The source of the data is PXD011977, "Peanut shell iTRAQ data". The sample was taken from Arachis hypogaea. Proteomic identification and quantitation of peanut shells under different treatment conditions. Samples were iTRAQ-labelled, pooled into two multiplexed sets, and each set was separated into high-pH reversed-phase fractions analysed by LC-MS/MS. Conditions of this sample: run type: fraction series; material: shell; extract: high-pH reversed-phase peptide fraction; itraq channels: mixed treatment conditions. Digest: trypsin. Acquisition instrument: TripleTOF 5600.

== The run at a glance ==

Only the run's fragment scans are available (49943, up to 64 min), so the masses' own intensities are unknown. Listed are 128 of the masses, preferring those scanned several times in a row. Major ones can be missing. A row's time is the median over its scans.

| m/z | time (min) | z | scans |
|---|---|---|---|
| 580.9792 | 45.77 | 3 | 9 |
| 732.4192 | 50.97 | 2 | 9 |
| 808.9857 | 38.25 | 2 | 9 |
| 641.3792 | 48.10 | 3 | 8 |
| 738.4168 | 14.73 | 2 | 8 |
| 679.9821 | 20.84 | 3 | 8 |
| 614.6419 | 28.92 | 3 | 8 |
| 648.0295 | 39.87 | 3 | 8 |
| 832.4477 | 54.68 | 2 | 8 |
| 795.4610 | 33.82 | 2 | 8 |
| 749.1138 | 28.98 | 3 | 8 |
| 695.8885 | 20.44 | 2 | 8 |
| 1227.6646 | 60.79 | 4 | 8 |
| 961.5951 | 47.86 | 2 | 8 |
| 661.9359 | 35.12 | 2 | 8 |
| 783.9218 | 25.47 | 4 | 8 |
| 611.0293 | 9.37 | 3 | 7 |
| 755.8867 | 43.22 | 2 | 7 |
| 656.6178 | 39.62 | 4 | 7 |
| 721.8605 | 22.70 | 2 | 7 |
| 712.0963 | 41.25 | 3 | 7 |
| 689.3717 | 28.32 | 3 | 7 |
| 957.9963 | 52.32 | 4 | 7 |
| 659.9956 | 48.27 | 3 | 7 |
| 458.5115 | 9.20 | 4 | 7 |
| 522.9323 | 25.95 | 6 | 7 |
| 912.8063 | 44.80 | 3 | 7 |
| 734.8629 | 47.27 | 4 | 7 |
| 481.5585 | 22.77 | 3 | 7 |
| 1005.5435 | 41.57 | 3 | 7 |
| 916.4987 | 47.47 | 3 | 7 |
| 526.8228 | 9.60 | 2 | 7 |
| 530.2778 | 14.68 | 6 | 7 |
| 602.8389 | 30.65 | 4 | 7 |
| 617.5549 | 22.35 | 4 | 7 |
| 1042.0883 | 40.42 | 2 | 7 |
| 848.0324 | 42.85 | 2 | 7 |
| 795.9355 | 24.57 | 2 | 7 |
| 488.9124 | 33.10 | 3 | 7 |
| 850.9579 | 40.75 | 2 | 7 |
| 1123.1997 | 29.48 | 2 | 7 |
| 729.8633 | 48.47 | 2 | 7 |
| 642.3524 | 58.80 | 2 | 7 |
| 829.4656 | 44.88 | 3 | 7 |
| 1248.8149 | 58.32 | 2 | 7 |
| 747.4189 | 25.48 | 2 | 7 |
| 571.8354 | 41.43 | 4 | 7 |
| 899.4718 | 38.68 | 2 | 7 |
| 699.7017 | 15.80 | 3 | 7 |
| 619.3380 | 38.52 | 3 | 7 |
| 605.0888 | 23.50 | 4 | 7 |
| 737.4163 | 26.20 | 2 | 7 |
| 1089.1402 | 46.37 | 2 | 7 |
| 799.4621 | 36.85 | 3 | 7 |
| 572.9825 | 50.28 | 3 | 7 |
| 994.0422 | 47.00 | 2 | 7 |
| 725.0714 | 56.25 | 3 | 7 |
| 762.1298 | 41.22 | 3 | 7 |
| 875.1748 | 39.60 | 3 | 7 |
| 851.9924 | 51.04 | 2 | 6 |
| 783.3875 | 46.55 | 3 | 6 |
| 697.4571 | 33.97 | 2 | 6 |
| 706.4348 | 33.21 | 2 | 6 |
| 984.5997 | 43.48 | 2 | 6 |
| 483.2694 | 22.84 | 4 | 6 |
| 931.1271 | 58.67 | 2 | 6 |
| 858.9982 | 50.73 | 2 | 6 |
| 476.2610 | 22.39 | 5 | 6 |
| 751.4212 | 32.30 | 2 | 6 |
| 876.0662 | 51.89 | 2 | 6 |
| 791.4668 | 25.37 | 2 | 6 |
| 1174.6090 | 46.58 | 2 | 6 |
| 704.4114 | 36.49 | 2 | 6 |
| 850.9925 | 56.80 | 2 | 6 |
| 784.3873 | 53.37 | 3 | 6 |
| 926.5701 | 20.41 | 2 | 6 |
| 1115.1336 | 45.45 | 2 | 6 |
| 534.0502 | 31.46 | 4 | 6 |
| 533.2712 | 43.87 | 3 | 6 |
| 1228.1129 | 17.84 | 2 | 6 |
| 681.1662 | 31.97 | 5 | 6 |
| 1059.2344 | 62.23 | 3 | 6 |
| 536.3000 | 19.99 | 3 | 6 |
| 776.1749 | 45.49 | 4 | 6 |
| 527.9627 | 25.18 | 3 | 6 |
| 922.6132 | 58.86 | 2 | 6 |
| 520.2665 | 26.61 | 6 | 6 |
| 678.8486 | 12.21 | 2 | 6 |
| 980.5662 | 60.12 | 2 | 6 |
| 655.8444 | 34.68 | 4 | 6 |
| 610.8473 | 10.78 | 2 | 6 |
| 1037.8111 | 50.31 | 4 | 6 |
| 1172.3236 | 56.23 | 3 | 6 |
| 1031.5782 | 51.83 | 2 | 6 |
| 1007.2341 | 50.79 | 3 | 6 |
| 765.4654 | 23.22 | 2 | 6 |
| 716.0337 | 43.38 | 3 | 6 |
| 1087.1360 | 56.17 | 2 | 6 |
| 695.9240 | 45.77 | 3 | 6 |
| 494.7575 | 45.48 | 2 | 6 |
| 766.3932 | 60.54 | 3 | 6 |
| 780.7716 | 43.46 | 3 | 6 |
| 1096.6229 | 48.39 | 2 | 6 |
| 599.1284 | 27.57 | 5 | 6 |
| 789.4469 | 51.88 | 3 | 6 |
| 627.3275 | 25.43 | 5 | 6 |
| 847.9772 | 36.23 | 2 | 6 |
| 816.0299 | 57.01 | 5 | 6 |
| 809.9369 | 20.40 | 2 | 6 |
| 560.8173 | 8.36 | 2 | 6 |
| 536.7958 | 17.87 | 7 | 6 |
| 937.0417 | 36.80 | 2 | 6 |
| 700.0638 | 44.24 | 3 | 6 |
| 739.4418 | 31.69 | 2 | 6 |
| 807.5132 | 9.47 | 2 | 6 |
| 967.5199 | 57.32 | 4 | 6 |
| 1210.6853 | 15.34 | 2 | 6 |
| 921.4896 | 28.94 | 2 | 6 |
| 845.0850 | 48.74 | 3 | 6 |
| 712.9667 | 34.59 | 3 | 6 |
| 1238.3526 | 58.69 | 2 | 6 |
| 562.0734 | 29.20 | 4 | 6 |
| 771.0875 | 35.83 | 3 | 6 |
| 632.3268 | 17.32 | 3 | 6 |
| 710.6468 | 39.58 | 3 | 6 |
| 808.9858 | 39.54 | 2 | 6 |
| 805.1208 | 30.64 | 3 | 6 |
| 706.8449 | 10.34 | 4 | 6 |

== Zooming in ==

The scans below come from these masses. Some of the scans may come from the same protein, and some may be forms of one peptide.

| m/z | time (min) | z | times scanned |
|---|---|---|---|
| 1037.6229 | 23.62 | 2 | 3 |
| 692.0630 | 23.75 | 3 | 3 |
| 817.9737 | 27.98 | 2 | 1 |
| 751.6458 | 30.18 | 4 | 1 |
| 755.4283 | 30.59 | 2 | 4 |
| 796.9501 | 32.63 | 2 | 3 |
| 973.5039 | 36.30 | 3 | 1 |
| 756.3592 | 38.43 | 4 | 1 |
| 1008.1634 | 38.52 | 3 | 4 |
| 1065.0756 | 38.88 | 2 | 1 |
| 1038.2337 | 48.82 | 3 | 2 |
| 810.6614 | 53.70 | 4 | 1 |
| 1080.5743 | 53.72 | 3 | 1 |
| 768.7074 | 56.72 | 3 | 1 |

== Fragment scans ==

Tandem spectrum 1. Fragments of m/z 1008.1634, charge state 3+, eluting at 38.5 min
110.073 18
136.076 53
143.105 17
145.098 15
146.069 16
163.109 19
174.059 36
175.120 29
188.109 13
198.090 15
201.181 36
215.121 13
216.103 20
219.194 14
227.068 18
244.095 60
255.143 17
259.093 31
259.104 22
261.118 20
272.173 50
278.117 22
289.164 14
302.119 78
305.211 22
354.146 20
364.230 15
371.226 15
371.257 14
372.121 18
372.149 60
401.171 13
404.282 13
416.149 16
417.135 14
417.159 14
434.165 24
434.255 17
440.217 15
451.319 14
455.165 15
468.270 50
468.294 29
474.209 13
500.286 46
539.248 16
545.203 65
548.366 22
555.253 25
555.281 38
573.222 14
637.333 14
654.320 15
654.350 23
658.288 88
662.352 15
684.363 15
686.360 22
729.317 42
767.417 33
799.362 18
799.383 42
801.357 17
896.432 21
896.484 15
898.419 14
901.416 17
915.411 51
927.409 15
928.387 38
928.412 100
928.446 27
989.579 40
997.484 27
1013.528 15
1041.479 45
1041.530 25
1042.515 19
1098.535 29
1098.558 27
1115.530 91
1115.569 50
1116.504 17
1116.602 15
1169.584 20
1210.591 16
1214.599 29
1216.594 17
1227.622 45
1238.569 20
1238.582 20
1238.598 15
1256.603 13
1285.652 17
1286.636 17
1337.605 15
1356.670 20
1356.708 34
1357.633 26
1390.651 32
Proposed peptides:
#1 (itraq8)-YSEDEIQSVYNYETTELVHENR | 0.99
Fragment ions: 928.412 b5, 136.076 imm. Y, 468.270 b1, 799.383 b4, 767.417 y6, 1390.651 y11, 175.120 y1, 1098.558 y9, 555.253 y4, 1238.582 b8-H2O, 1169.584 b7, 110.073 imm. H, 1210.591 y10-NH3, 684.363 b3, 654.320 y5, 440.217 y7-NH3^2, 289.164 y2, 1256.603 b8, 401.171 y3-NH3

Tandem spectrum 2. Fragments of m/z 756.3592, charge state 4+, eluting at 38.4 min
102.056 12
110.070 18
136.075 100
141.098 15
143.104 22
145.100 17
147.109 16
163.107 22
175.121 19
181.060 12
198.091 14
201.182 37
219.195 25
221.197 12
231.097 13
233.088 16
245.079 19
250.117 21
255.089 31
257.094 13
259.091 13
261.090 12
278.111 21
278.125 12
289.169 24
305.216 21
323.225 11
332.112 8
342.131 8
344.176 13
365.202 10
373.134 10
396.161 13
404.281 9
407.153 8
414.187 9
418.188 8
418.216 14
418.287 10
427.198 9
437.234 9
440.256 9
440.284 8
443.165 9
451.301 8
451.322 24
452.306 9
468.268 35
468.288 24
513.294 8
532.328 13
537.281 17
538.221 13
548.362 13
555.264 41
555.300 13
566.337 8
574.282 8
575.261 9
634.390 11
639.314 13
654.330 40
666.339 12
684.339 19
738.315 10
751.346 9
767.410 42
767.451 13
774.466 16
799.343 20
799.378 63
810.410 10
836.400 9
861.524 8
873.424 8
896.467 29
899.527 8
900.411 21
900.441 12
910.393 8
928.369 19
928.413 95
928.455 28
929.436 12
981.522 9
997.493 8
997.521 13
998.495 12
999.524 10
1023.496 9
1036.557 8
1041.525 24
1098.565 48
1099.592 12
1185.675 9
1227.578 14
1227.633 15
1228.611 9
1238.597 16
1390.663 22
Same neutral mass as scan 1, at another charge and at about the same time. Recurring here: scan 1's b4, b5, y1, y4, y5, y6, y9 and y11.
Proposed peptides:
#1 (itraq8)-YSEDEIQSVYNYETTELVHENR | 0.99
Fragment ions: 136.075 imm. Y, 928.413 b5, 799.378 b4, 1098.565 y9, 767.410 y6, 555.264 y4, 654.330 y5, 468.268 b1, 896.467 y7, 1390.663 y11, 175.121 y1, 684.339 b3, 110.070 imm. H, 1238.597 b8-H2O, 1227.578 y10, 555.300 b2, 666.339 b3-H2O, 1023.496 b6-H2O, 910.393 b5-H2O, 440.284 a1, 407.153 NYE internal, 997.493 y8

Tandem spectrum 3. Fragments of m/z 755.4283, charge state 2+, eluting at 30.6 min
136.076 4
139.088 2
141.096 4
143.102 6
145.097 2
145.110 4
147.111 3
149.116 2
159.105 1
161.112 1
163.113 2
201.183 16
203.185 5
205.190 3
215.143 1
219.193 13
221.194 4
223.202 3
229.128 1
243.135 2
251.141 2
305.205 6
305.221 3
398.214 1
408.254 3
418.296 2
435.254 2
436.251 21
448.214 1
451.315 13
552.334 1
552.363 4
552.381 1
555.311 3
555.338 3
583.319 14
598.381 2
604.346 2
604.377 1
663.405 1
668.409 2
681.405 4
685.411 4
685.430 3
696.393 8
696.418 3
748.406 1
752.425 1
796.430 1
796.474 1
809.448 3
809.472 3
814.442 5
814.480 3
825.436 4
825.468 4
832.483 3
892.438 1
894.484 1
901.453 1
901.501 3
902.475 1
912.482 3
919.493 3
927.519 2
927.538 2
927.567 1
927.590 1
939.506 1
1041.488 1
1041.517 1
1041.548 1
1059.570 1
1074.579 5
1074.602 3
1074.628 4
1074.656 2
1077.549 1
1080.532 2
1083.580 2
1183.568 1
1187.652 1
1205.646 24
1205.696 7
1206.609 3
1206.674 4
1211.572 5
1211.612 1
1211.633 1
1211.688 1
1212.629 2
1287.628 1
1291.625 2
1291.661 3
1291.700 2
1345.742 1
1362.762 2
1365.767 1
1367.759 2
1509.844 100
Proposed peptides:
#1 (itraq8)-MFIESFK(itraq8) | 0.99
Fragment ions: 1509.844 p, 436.251 b1, 583.319 b2, 451.315 y1, 814.442 y4, 825.436 b4, 685.411 y3, 1074.602 y6, 555.338 a2, 696.418 b3, 408.254 a1, 912.482 b5, 927.538 y5, 598.381 y2, 668.409 a3, 1041.548 b6-H2O, 894.484 b5-H2O, 1059.570 b6, 796.430 y4-H2O

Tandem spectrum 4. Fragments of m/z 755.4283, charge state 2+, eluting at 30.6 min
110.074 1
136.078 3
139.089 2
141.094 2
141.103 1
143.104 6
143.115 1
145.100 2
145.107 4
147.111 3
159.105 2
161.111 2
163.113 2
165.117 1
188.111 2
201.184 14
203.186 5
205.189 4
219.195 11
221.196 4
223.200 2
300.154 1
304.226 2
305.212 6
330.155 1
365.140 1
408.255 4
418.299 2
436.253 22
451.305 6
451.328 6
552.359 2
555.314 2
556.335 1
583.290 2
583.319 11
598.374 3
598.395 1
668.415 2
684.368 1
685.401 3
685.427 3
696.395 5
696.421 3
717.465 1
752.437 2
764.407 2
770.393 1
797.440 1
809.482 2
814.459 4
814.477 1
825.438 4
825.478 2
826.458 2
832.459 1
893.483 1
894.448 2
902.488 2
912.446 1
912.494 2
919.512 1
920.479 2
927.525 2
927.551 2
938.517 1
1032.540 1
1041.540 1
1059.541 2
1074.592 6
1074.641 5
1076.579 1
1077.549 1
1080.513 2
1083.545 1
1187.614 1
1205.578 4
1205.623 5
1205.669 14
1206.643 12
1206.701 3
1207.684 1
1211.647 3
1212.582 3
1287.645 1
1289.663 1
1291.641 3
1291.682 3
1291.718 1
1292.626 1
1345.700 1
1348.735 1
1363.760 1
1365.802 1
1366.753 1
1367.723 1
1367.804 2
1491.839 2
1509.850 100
Same precursor as scan 3 and at about the same time. Shared peaks include scan 3's b2, b4, b5, y2, y3, y4, y5 and y6.
Proposed peptides:
#1 (itraq8)-MFIESFK(itraq8) | 0.99
Fragment ions: 1509.850 p, 436.253 b1, 583.319 b2, 305.212 whole tag, 1074.592 y6, 696.395 b3, 825.438 b4, 408.255 a1, 814.459 y4, 685.427 y3, 927.551 y5, 668.415 a3, 912.494 b5, 1059.541 b6, 1041.540 b6-H2O, 797.440 y4-NH3, 598.395 y2

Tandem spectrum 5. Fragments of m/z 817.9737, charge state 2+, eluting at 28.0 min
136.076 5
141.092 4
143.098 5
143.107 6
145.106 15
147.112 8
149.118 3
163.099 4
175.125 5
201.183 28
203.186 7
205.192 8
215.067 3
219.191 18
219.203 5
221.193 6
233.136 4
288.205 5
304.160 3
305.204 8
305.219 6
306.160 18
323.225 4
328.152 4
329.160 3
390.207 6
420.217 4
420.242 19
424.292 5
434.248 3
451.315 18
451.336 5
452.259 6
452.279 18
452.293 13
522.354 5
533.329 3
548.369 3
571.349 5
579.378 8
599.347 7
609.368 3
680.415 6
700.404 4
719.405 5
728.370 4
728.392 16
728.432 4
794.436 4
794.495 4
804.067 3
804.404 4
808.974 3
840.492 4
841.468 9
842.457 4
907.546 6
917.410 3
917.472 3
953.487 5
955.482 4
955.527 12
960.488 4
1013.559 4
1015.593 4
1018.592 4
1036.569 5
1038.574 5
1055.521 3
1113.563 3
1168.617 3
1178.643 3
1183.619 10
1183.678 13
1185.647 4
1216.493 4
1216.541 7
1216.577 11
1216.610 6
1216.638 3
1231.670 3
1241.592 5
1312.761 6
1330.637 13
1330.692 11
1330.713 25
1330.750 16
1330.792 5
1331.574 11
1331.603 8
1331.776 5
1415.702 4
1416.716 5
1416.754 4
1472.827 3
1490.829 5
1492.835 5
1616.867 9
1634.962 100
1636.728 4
Proposed peptides:
#1 (itraq8)-FFELNTGAK(itraq8) | 0.99
Fragment ions: 452.279 b1, 451.315 y1, 728.392 b3, 1183.678 y8, 955.527 b5, 841.468 b4, 579.378 y3, 599.347 b2, 680.415 y4, 907.546 y6, 522.354 y2, 424.292 a1, 571.349 a2, 1038.574 b6-H2O, 700.404 a3, 1018.592 y7-H2O, 808.974 p-H2O^2

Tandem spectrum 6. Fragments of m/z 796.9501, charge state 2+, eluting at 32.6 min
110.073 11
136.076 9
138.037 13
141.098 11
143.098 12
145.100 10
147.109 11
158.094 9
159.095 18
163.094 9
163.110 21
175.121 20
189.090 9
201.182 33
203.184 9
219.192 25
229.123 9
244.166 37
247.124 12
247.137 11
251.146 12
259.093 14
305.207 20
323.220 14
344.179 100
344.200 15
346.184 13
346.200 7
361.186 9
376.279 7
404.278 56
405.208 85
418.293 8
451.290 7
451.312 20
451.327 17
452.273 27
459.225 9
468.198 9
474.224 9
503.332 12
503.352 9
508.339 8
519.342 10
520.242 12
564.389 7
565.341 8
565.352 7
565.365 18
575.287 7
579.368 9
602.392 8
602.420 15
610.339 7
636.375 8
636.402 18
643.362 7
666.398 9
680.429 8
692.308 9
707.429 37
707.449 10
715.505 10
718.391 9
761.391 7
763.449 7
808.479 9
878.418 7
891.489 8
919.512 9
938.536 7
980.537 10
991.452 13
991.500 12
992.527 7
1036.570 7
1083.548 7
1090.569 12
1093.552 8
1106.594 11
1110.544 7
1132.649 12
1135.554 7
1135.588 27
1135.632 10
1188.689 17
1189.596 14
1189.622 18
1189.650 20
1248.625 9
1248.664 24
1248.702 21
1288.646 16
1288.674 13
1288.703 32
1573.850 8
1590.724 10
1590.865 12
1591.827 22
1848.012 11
Proposed peptides:
#1 (itraq8)-VVVLWTAN(deam)TER | 0.99
Fragment ions: 405.208 y3, 404.278 b1, 175.121 y1, 1189.622 y10, 159.095 imm. W, 1188.689 b8, 602.420 b3, 520.242 y4, 1090.569 y9, 991.500 y8, 715.505 b4, 158.094 y1-NH3, 503.352 b2, 692.308 y6, 376.279 a1

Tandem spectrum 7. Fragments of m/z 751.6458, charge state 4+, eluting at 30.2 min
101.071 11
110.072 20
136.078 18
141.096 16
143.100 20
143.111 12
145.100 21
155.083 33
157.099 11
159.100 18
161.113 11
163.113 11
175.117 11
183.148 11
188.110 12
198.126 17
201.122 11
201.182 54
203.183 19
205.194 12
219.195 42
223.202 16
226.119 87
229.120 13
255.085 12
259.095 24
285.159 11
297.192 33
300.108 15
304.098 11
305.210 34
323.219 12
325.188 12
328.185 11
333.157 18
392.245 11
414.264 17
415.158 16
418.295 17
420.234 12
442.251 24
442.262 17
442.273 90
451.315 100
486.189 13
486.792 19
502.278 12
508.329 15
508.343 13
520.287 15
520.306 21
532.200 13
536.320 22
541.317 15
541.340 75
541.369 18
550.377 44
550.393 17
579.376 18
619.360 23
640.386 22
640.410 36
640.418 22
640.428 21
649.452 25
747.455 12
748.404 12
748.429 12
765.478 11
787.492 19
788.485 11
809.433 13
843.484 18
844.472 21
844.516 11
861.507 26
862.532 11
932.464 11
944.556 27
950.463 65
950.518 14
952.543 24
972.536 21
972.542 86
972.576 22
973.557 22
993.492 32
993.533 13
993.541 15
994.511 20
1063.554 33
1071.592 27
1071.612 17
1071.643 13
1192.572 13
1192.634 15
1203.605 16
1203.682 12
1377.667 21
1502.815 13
Proposed peptides:
#1 (itraq8)-SQVESDLEQGVPGAVPIPSDDAGK(itraq8) | 0.99
Fragment ions: 451.315 y1, 950.463 b6, 305.210 whole tag, 1063.554 b7, 619.360 b3, 1377.667 b10, 520.306 b2, 579.376 y3, 809.433 y5, 508.343 y2, 993.533 y7, 748.404 b4, 101.071 imm. Q, 392.245 b1, 932.464 b6-H2O

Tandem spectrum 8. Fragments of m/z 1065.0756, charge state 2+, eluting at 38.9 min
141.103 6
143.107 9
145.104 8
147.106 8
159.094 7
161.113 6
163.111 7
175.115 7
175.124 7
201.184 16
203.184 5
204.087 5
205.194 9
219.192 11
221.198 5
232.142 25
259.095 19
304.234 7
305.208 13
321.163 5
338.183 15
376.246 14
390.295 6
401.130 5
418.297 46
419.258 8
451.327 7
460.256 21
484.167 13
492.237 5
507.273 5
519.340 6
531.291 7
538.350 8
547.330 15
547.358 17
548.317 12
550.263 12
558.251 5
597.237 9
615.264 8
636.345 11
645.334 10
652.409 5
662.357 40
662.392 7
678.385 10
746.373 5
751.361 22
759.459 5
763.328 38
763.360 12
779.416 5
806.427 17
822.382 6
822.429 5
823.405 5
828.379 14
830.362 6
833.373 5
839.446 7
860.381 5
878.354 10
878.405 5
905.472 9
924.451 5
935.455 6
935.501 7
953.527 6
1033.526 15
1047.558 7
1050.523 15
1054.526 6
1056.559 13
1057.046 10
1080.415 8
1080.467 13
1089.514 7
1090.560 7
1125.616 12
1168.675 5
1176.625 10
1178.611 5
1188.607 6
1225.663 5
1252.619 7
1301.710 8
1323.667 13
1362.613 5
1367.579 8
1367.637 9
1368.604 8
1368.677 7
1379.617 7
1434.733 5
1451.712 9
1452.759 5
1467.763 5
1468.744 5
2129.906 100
Proposed peptides:
#1 (itraq8)-IEMQFTAVQDNPLYR | 0.99
Fragment ions: 418.297 b1, 662.357 y5, 806.427 b4, 338.183 y2, 547.330 b2, 1056.559 p-NH3^2, 1323.667 y11, 548.317 y4, 645.334 y5-NH3, 678.385 b3, 1451.712 y12, 531.291 y4-NH3, 935.501 b5-H2O, 390.295 a1, 519.340 a2, 1467.763 b10

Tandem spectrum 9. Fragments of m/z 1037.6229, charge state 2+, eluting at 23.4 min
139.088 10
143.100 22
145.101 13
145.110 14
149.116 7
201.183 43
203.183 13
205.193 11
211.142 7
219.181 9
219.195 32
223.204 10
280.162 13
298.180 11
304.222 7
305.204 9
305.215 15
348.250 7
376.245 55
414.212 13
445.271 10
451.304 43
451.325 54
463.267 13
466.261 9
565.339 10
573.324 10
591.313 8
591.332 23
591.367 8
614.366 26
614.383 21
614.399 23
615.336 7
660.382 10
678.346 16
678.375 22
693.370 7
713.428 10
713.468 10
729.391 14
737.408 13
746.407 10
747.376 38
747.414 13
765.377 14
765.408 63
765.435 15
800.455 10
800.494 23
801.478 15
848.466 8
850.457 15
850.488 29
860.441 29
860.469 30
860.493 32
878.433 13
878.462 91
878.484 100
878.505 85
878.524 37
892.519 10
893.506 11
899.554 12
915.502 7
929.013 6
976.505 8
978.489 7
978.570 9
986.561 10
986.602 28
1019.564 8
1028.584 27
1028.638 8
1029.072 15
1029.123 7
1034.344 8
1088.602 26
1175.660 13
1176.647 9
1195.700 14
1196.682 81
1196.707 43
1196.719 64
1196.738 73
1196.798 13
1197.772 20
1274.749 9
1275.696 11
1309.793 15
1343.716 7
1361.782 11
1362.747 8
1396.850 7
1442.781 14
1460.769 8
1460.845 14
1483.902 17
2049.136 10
Proposed peptides:
#1 (itraq8)-ASQSSIPLSVSVYK(itraq8) | 0.99
Fragment ions: 878.484 b6, 1196.719 y8, 765.408 b5, 376.245 b1, 451.325 y1, 860.469 b6-H2O, 986.602 y6, 1028.584 p-H2O^2, 591.332 b3, 800.494 y4, 678.375 b4, 614.383 y2, 305.215 whole tag, 1029.072 p-NH3^2, 1309.793 y9, 1460.845 b12, 1175.660 b9, 737.408 a5, 899.554 y5, 298.180 SIP internal, 1361.782 b11, 445.271 b2-H2O, 573.324 b3-H2O, 1274.749 b10, 348.250 a1, 1396.850 y10

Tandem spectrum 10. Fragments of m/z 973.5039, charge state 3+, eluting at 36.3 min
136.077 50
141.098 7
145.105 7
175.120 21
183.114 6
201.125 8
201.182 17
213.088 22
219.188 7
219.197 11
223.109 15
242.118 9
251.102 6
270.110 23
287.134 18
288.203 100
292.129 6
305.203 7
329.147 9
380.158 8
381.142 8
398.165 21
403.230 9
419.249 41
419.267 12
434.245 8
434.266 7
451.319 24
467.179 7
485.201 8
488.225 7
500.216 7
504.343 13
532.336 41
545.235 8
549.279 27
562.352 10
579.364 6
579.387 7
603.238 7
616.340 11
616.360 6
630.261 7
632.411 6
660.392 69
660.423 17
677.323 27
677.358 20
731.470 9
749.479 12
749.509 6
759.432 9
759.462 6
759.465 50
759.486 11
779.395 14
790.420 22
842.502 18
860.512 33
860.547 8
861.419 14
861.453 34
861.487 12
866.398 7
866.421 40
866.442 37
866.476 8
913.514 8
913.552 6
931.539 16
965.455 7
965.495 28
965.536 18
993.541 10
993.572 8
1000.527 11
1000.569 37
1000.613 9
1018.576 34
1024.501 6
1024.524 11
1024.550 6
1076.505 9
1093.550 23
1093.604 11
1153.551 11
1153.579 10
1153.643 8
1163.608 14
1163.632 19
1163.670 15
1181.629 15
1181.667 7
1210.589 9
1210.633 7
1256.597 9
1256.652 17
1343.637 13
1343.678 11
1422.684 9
Proposed peptides:
#1 (itraq8)-EDQIAYEGPDFQDLDEGLQK(itraq8) | 0.99
Fragment ions: 136.077 imm. Y, 861.453 b5, 860.512 y5-H2O, 549.279 b2, 451.319 y1, 790.420 b4, 749.479 y4, 861.487 y5-NH3, 1024.524 b6, 562.352 y2-NH3, 993.541 y6, 1153.579 b7, 731.470 y4-H2O, 1422.684 b10, 1210.589 b8, 579.387 y2

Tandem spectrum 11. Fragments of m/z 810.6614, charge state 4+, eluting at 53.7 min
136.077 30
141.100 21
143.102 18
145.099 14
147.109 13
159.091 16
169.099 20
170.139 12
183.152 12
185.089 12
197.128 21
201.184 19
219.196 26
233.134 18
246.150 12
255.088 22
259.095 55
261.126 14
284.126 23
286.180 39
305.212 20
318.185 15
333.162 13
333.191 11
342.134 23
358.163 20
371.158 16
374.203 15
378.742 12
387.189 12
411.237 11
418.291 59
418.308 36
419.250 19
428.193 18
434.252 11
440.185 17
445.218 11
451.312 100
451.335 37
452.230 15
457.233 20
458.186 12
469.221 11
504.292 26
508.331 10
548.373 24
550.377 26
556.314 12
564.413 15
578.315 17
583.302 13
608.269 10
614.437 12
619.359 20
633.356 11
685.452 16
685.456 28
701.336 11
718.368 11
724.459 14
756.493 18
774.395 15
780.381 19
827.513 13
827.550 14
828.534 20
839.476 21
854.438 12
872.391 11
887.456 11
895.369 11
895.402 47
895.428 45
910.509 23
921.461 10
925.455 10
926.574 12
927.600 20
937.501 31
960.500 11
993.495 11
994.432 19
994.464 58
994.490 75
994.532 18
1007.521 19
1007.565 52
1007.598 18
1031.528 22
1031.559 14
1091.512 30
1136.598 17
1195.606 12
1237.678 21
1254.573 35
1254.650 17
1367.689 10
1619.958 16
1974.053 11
Proposed peptides:
#1 (itraq8)-SWSDDVPYLFGAGFGVTEPADSSVK(itraq8) | 0.99
Fragment ions: 451.312 y1, 994.490 b6, 1007.565 y7, 895.402 b5, 1254.573 b8, 1091.512 b7, 136.077 imm. Y, 550.377 y2, 504.292 y7^2, 910.509 y6, 1237.678 y9, 839.476 y5, 305.212 whole tag, 780.381 b4, 1136.598 y8, 578.315 b2, 159.091 imm. W, 374.203 PYL internal, 724.459 y4, 458.186 PADSS internal, 854.438 y15-H2O^2, 411.237 y5-H2O^2, 1367.689 b9

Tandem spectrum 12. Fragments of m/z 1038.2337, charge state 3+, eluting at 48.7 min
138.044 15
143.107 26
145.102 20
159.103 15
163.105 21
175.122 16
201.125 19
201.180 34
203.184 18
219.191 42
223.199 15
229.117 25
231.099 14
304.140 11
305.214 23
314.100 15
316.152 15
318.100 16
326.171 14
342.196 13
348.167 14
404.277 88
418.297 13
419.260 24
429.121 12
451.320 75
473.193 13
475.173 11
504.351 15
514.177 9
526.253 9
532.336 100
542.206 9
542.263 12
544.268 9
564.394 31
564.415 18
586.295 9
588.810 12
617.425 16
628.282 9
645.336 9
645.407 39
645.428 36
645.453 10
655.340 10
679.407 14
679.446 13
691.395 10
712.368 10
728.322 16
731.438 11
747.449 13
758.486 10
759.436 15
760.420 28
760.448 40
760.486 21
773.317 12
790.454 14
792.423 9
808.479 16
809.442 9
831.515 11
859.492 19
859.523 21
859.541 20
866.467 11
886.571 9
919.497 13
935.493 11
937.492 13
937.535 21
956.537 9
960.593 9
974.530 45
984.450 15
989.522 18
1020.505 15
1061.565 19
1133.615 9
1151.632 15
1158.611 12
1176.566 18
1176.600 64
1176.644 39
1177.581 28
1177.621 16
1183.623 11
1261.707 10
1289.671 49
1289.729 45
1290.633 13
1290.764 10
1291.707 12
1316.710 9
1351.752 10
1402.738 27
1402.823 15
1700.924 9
Proposed peptides:
#1 (itraq8)-VQIDVDSDLIDEDSLLTEEDLK(itraq8) | 0.99
Fragment ions: 532.336 b2, 404.277 b1, 451.320 y1, 1176.600 b8, 1289.671 b9, 974.530 b6, 760.448 b4, 645.428 b3, 564.394 y2, 1402.738 b10, 859.523 b5, 1061.565 b7, 808.479 y4, 617.425 a3, 1151.632 y7, 504.351 a2, 790.454 y4-H2O, 937.492 y5, 919.497 y5-H2O, 1158.611 b8-H2O, 831.515 a5, 1351.752 y9, 956.537 b6-H2O, 1133.615 y7-H2O

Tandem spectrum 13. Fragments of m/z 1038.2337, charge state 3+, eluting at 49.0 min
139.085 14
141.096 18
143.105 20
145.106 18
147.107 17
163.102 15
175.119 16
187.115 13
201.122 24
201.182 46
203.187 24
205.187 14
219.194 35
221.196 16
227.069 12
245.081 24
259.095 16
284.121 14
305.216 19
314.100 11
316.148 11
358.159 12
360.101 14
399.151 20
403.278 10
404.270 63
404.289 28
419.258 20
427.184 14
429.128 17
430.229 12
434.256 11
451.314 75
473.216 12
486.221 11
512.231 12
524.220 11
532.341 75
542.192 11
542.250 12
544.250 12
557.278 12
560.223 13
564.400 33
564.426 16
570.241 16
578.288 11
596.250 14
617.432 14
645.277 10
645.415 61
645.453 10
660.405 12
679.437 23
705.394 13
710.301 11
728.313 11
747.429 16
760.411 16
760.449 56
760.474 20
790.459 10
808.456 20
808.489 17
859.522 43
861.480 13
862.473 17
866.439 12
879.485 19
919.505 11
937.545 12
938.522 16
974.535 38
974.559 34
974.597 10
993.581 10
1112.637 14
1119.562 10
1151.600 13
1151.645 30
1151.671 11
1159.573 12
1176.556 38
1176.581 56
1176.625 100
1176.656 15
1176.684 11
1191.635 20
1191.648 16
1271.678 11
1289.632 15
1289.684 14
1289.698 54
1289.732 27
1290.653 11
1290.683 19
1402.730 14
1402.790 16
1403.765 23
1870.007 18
Same precursor as scan 12 and at about the same time. Shared peaks include that scan's b4, b5, b6, b8, b9, y1, y2 and y7.
Proposed peptides:
#1 (itraq8)-VQIDVDSDLIDEDSLLTEEDLK(itraq8) | 0.99
Fragment ions: 1176.625 b8, 532.341 b2, 451.314 y1, 645.415 b3, 760.449 b4, 859.522 b5, 974.535 b6, 564.400 y2, 1151.645 y7, 404.289 b1, 679.437 y3, 808.456 y4, 1402.790 b10, 1289.684 b9, 360.101 DED internal, 617.432 a3, 358.159 IDE internal, 1159.573 b8-NH3, 919.505 y5-H2O, 1271.678 b9-H2O, 316.148 SDL internal, 790.459 y4-H2O

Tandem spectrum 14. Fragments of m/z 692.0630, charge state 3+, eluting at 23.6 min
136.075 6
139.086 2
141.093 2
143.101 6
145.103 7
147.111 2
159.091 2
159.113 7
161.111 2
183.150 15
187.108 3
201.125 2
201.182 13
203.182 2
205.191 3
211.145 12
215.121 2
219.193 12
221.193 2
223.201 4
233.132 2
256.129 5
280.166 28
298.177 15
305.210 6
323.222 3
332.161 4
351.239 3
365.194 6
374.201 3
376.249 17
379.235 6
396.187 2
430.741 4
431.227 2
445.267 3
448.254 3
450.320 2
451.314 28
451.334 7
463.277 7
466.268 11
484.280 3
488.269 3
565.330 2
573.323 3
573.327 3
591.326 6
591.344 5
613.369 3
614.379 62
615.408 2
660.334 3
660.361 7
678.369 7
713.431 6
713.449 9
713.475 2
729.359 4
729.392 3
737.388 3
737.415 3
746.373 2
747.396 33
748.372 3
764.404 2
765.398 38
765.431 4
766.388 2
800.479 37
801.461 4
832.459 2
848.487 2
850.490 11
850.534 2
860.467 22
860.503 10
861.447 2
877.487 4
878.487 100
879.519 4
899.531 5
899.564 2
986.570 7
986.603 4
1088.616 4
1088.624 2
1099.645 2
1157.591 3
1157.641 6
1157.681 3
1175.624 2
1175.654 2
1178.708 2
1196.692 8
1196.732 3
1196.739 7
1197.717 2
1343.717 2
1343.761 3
Same neutral mass as scan 9, at another charge and at about the same time. Recurring here: scan 9's b5, b6, b9, y1, y2, y4, y5 and y8.
Proposed peptides:
#1 (itraq8)-ASQSSIPLSVSVYK(itraq8) | 0.99
Fragment ions: 878.487 b6, 614.379 y2, 765.398 b5, 800.479 y4, 747.396 b5-H2O, 451.314 y1, 280.166 SIP-H2O internal, 860.467 b6-H2O, 376.249 b1, 298.177 SIP internal, 183.150 IP-CO internal, 211.145 IP internal, 850.490 a6, 713.449 y3, 159.113 SV-CO internal, 678.369 b4, 660.361 b4-H2O, 986.570 y6, 463.277 b2, 136.075 imm. Y, 305.210 whole tag, 1157.641 b9-H2O, 591.344 b3, 748.372 b5-NH3, 445.267 b2-H2O, 573.327 b3-H2O, 187.108 SV internal, 1196.732 y8, 1343.761 b11-H2O, 861.447 b6-NH3, 201.125 SI internal, 899.564 y5, 1175.654 b9, 1088.624 b8, 1178.708 y8-H2O, 1099.645 y7

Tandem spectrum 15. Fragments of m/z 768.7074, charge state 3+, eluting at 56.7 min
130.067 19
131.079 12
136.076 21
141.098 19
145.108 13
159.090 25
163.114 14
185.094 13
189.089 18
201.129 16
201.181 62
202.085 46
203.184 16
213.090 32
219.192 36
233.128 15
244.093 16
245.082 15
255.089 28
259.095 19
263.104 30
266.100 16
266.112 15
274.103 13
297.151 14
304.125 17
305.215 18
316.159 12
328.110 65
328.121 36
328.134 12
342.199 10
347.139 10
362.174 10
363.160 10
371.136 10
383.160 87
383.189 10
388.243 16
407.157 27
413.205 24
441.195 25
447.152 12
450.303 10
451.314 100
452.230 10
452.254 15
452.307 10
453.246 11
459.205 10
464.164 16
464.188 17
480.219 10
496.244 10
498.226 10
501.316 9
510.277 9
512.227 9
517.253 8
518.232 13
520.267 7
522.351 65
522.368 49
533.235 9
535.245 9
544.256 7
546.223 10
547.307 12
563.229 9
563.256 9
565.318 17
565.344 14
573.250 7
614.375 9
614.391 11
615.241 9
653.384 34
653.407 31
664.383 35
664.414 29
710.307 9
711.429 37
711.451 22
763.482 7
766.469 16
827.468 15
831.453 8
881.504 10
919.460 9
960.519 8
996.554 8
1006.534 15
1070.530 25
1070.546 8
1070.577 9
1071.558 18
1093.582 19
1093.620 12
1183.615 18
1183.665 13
Proposed peptides:
#1 SNFDVFDWSIPDDLMAK(itraq8) | 0.99
Fragment ions: 451.314 y1, 522.351 y2, 202.085 b2, 653.407 y3, 159.090 imm. W, 1093.582 y7, 766.469 y4, 447.152 b4-NH3, 547.307 y7^2, 546.223 b5-NH3, 881.504 y5, 710.307 b6, 563.256 b5, 996.554 y6

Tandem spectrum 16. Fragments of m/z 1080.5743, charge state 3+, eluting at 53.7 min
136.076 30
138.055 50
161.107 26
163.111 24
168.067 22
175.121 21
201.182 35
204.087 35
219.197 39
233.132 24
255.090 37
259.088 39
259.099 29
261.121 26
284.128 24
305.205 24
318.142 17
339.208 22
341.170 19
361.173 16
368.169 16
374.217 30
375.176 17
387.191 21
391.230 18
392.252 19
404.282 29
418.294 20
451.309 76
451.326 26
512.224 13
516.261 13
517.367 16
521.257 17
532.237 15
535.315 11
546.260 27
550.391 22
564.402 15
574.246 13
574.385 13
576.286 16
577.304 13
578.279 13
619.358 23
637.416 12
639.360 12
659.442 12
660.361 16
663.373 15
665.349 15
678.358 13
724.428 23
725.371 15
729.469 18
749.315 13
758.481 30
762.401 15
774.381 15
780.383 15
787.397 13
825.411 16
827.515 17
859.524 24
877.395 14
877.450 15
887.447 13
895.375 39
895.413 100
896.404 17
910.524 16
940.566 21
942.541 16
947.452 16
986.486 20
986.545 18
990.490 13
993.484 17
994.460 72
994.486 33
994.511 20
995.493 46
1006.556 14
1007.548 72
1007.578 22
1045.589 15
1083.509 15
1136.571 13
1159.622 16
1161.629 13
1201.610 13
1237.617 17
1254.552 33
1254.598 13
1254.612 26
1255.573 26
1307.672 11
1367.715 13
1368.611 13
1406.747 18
The same neutral mass as scan 11, in a different charge state and at about the same time. Recurring here: scan 11's b4, b5, b6, b8, b9, y2, y6 and y7.
Proposed peptides:
#1 (itraq8)-SWSDDVPYLFGAGFGVTEPADSSVK(itraq8) | 0.90
Fragment ions: 895.413 b5, 994.486 b6, 136.076 imm. Y, 451.326 y1, 550.391 y2, 1007.578 y7, 392.252 b1, 660.361 y10-NH3^2, 910.524 y6, 780.383 b4, 762.401 y12-NH3^2, 665.349 b3, 877.395 b5-H2O, 1254.598 b8, 1367.715 b9, 637.416 y3

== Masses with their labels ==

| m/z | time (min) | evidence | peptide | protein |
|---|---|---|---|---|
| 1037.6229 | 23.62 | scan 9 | (itraq8)-ASQSSIPLSVSVYK(itraq8) | Mitochondrial glycoprotein (A0A444YD64) |
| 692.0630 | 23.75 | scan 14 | (itraq8)-ASQSSIPLSVSVYK(itraq8) | Mitochondrial glycoprotein (A0A444YD64) |
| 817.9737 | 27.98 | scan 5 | (itraq8)-FFELNTGAK(itraq8) | NADP-dependent oxidoreductase domain-containing protein (A0A445AJC3) |
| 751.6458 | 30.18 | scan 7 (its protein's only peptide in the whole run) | (itraq8)-SQVESDLEQGVPGAVPIPSDDAGK(itraq8) | Probable bifunctional methylthioribulose-1-phosphate dehydratase/enolase-phosphatase E1 (A0A445BZD9) (rests on one peptide) |
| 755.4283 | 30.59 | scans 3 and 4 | (itraq8)-MFIESFK(itraq8) | inositol-3-phosphate synthase (A0A444ZX63) |
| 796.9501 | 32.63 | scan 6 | (itraq8)-VVVLWTAN(deam)TER | inositol-3-phosphate synthase (A0A444ZX63) |
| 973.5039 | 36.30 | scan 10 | (itraq8)-EDQIAYEGPDFQDLDEGLQK(itraq8) | Mitochondrial glycoprotein (A0A444YD64) |
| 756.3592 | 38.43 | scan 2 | (itraq8)-YSEDEIQSVYNYETTELVHENR | a variant or close relative of inositol-3-phosphate synthase (A0A444ZX63) |
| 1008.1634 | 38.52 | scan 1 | (itraq8)-YSEDEIQSVYNYETTELVHENR | a variant or close relative of inositol-3-phosphate synthase (A0A444ZX63) |
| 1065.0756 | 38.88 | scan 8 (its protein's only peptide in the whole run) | (itraq8)-IEMQFTAVQDNPLYR | Phospholipase D (A0A444WUT3) (rests on one peptide) |
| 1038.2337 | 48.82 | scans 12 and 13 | (itraq8)-VQIDVDSDLIDEDSLLTEEDLK(itraq8) | Anamorsin homolog (A0A445E3L1) |
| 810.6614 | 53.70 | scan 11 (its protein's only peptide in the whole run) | (itraq8)-SWSDDVPYLFGAGFGVTEPADSSVK(itraq8) | non-specific serine/threonine protein kinase (A0A445DEA9) (rests on one peptide) |
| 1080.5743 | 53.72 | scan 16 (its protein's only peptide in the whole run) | (itraq8)-SWSDDVPYLFGAGFGVTEPADSSVK(itraq8) | non-specific serine/threonine protein kinase (A0A445DEA9) (rests on one peptide) |
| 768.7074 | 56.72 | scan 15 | SNFDVFDWSIPDDLMAK(itraq8) | NADP-dependent oxidoreductase domain-containing protein (A0A445AJC3) |

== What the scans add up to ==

- Scans 1, 2, 3, 4 and 6: 3 peptides of inositol-3-phosphate synthase (Ahy_A03g011898, A0A444ZX63) or of its close relatives.
- Scans 5 and 15: 2 peptides of NADP-dependent oxidoreductase domain-containing protein (Ahy_B02g060791, A0A445AJC3). These scans cover residues 7-15 and 265-281 of its 328 residues.
- Scans 9, 10 and 14: 2 peptides of Mitochondrial glycoprotein (Ahy_B07g087860, A0A444YD64). These scans cover residues 197-210 and 241-260 of its 304 residues.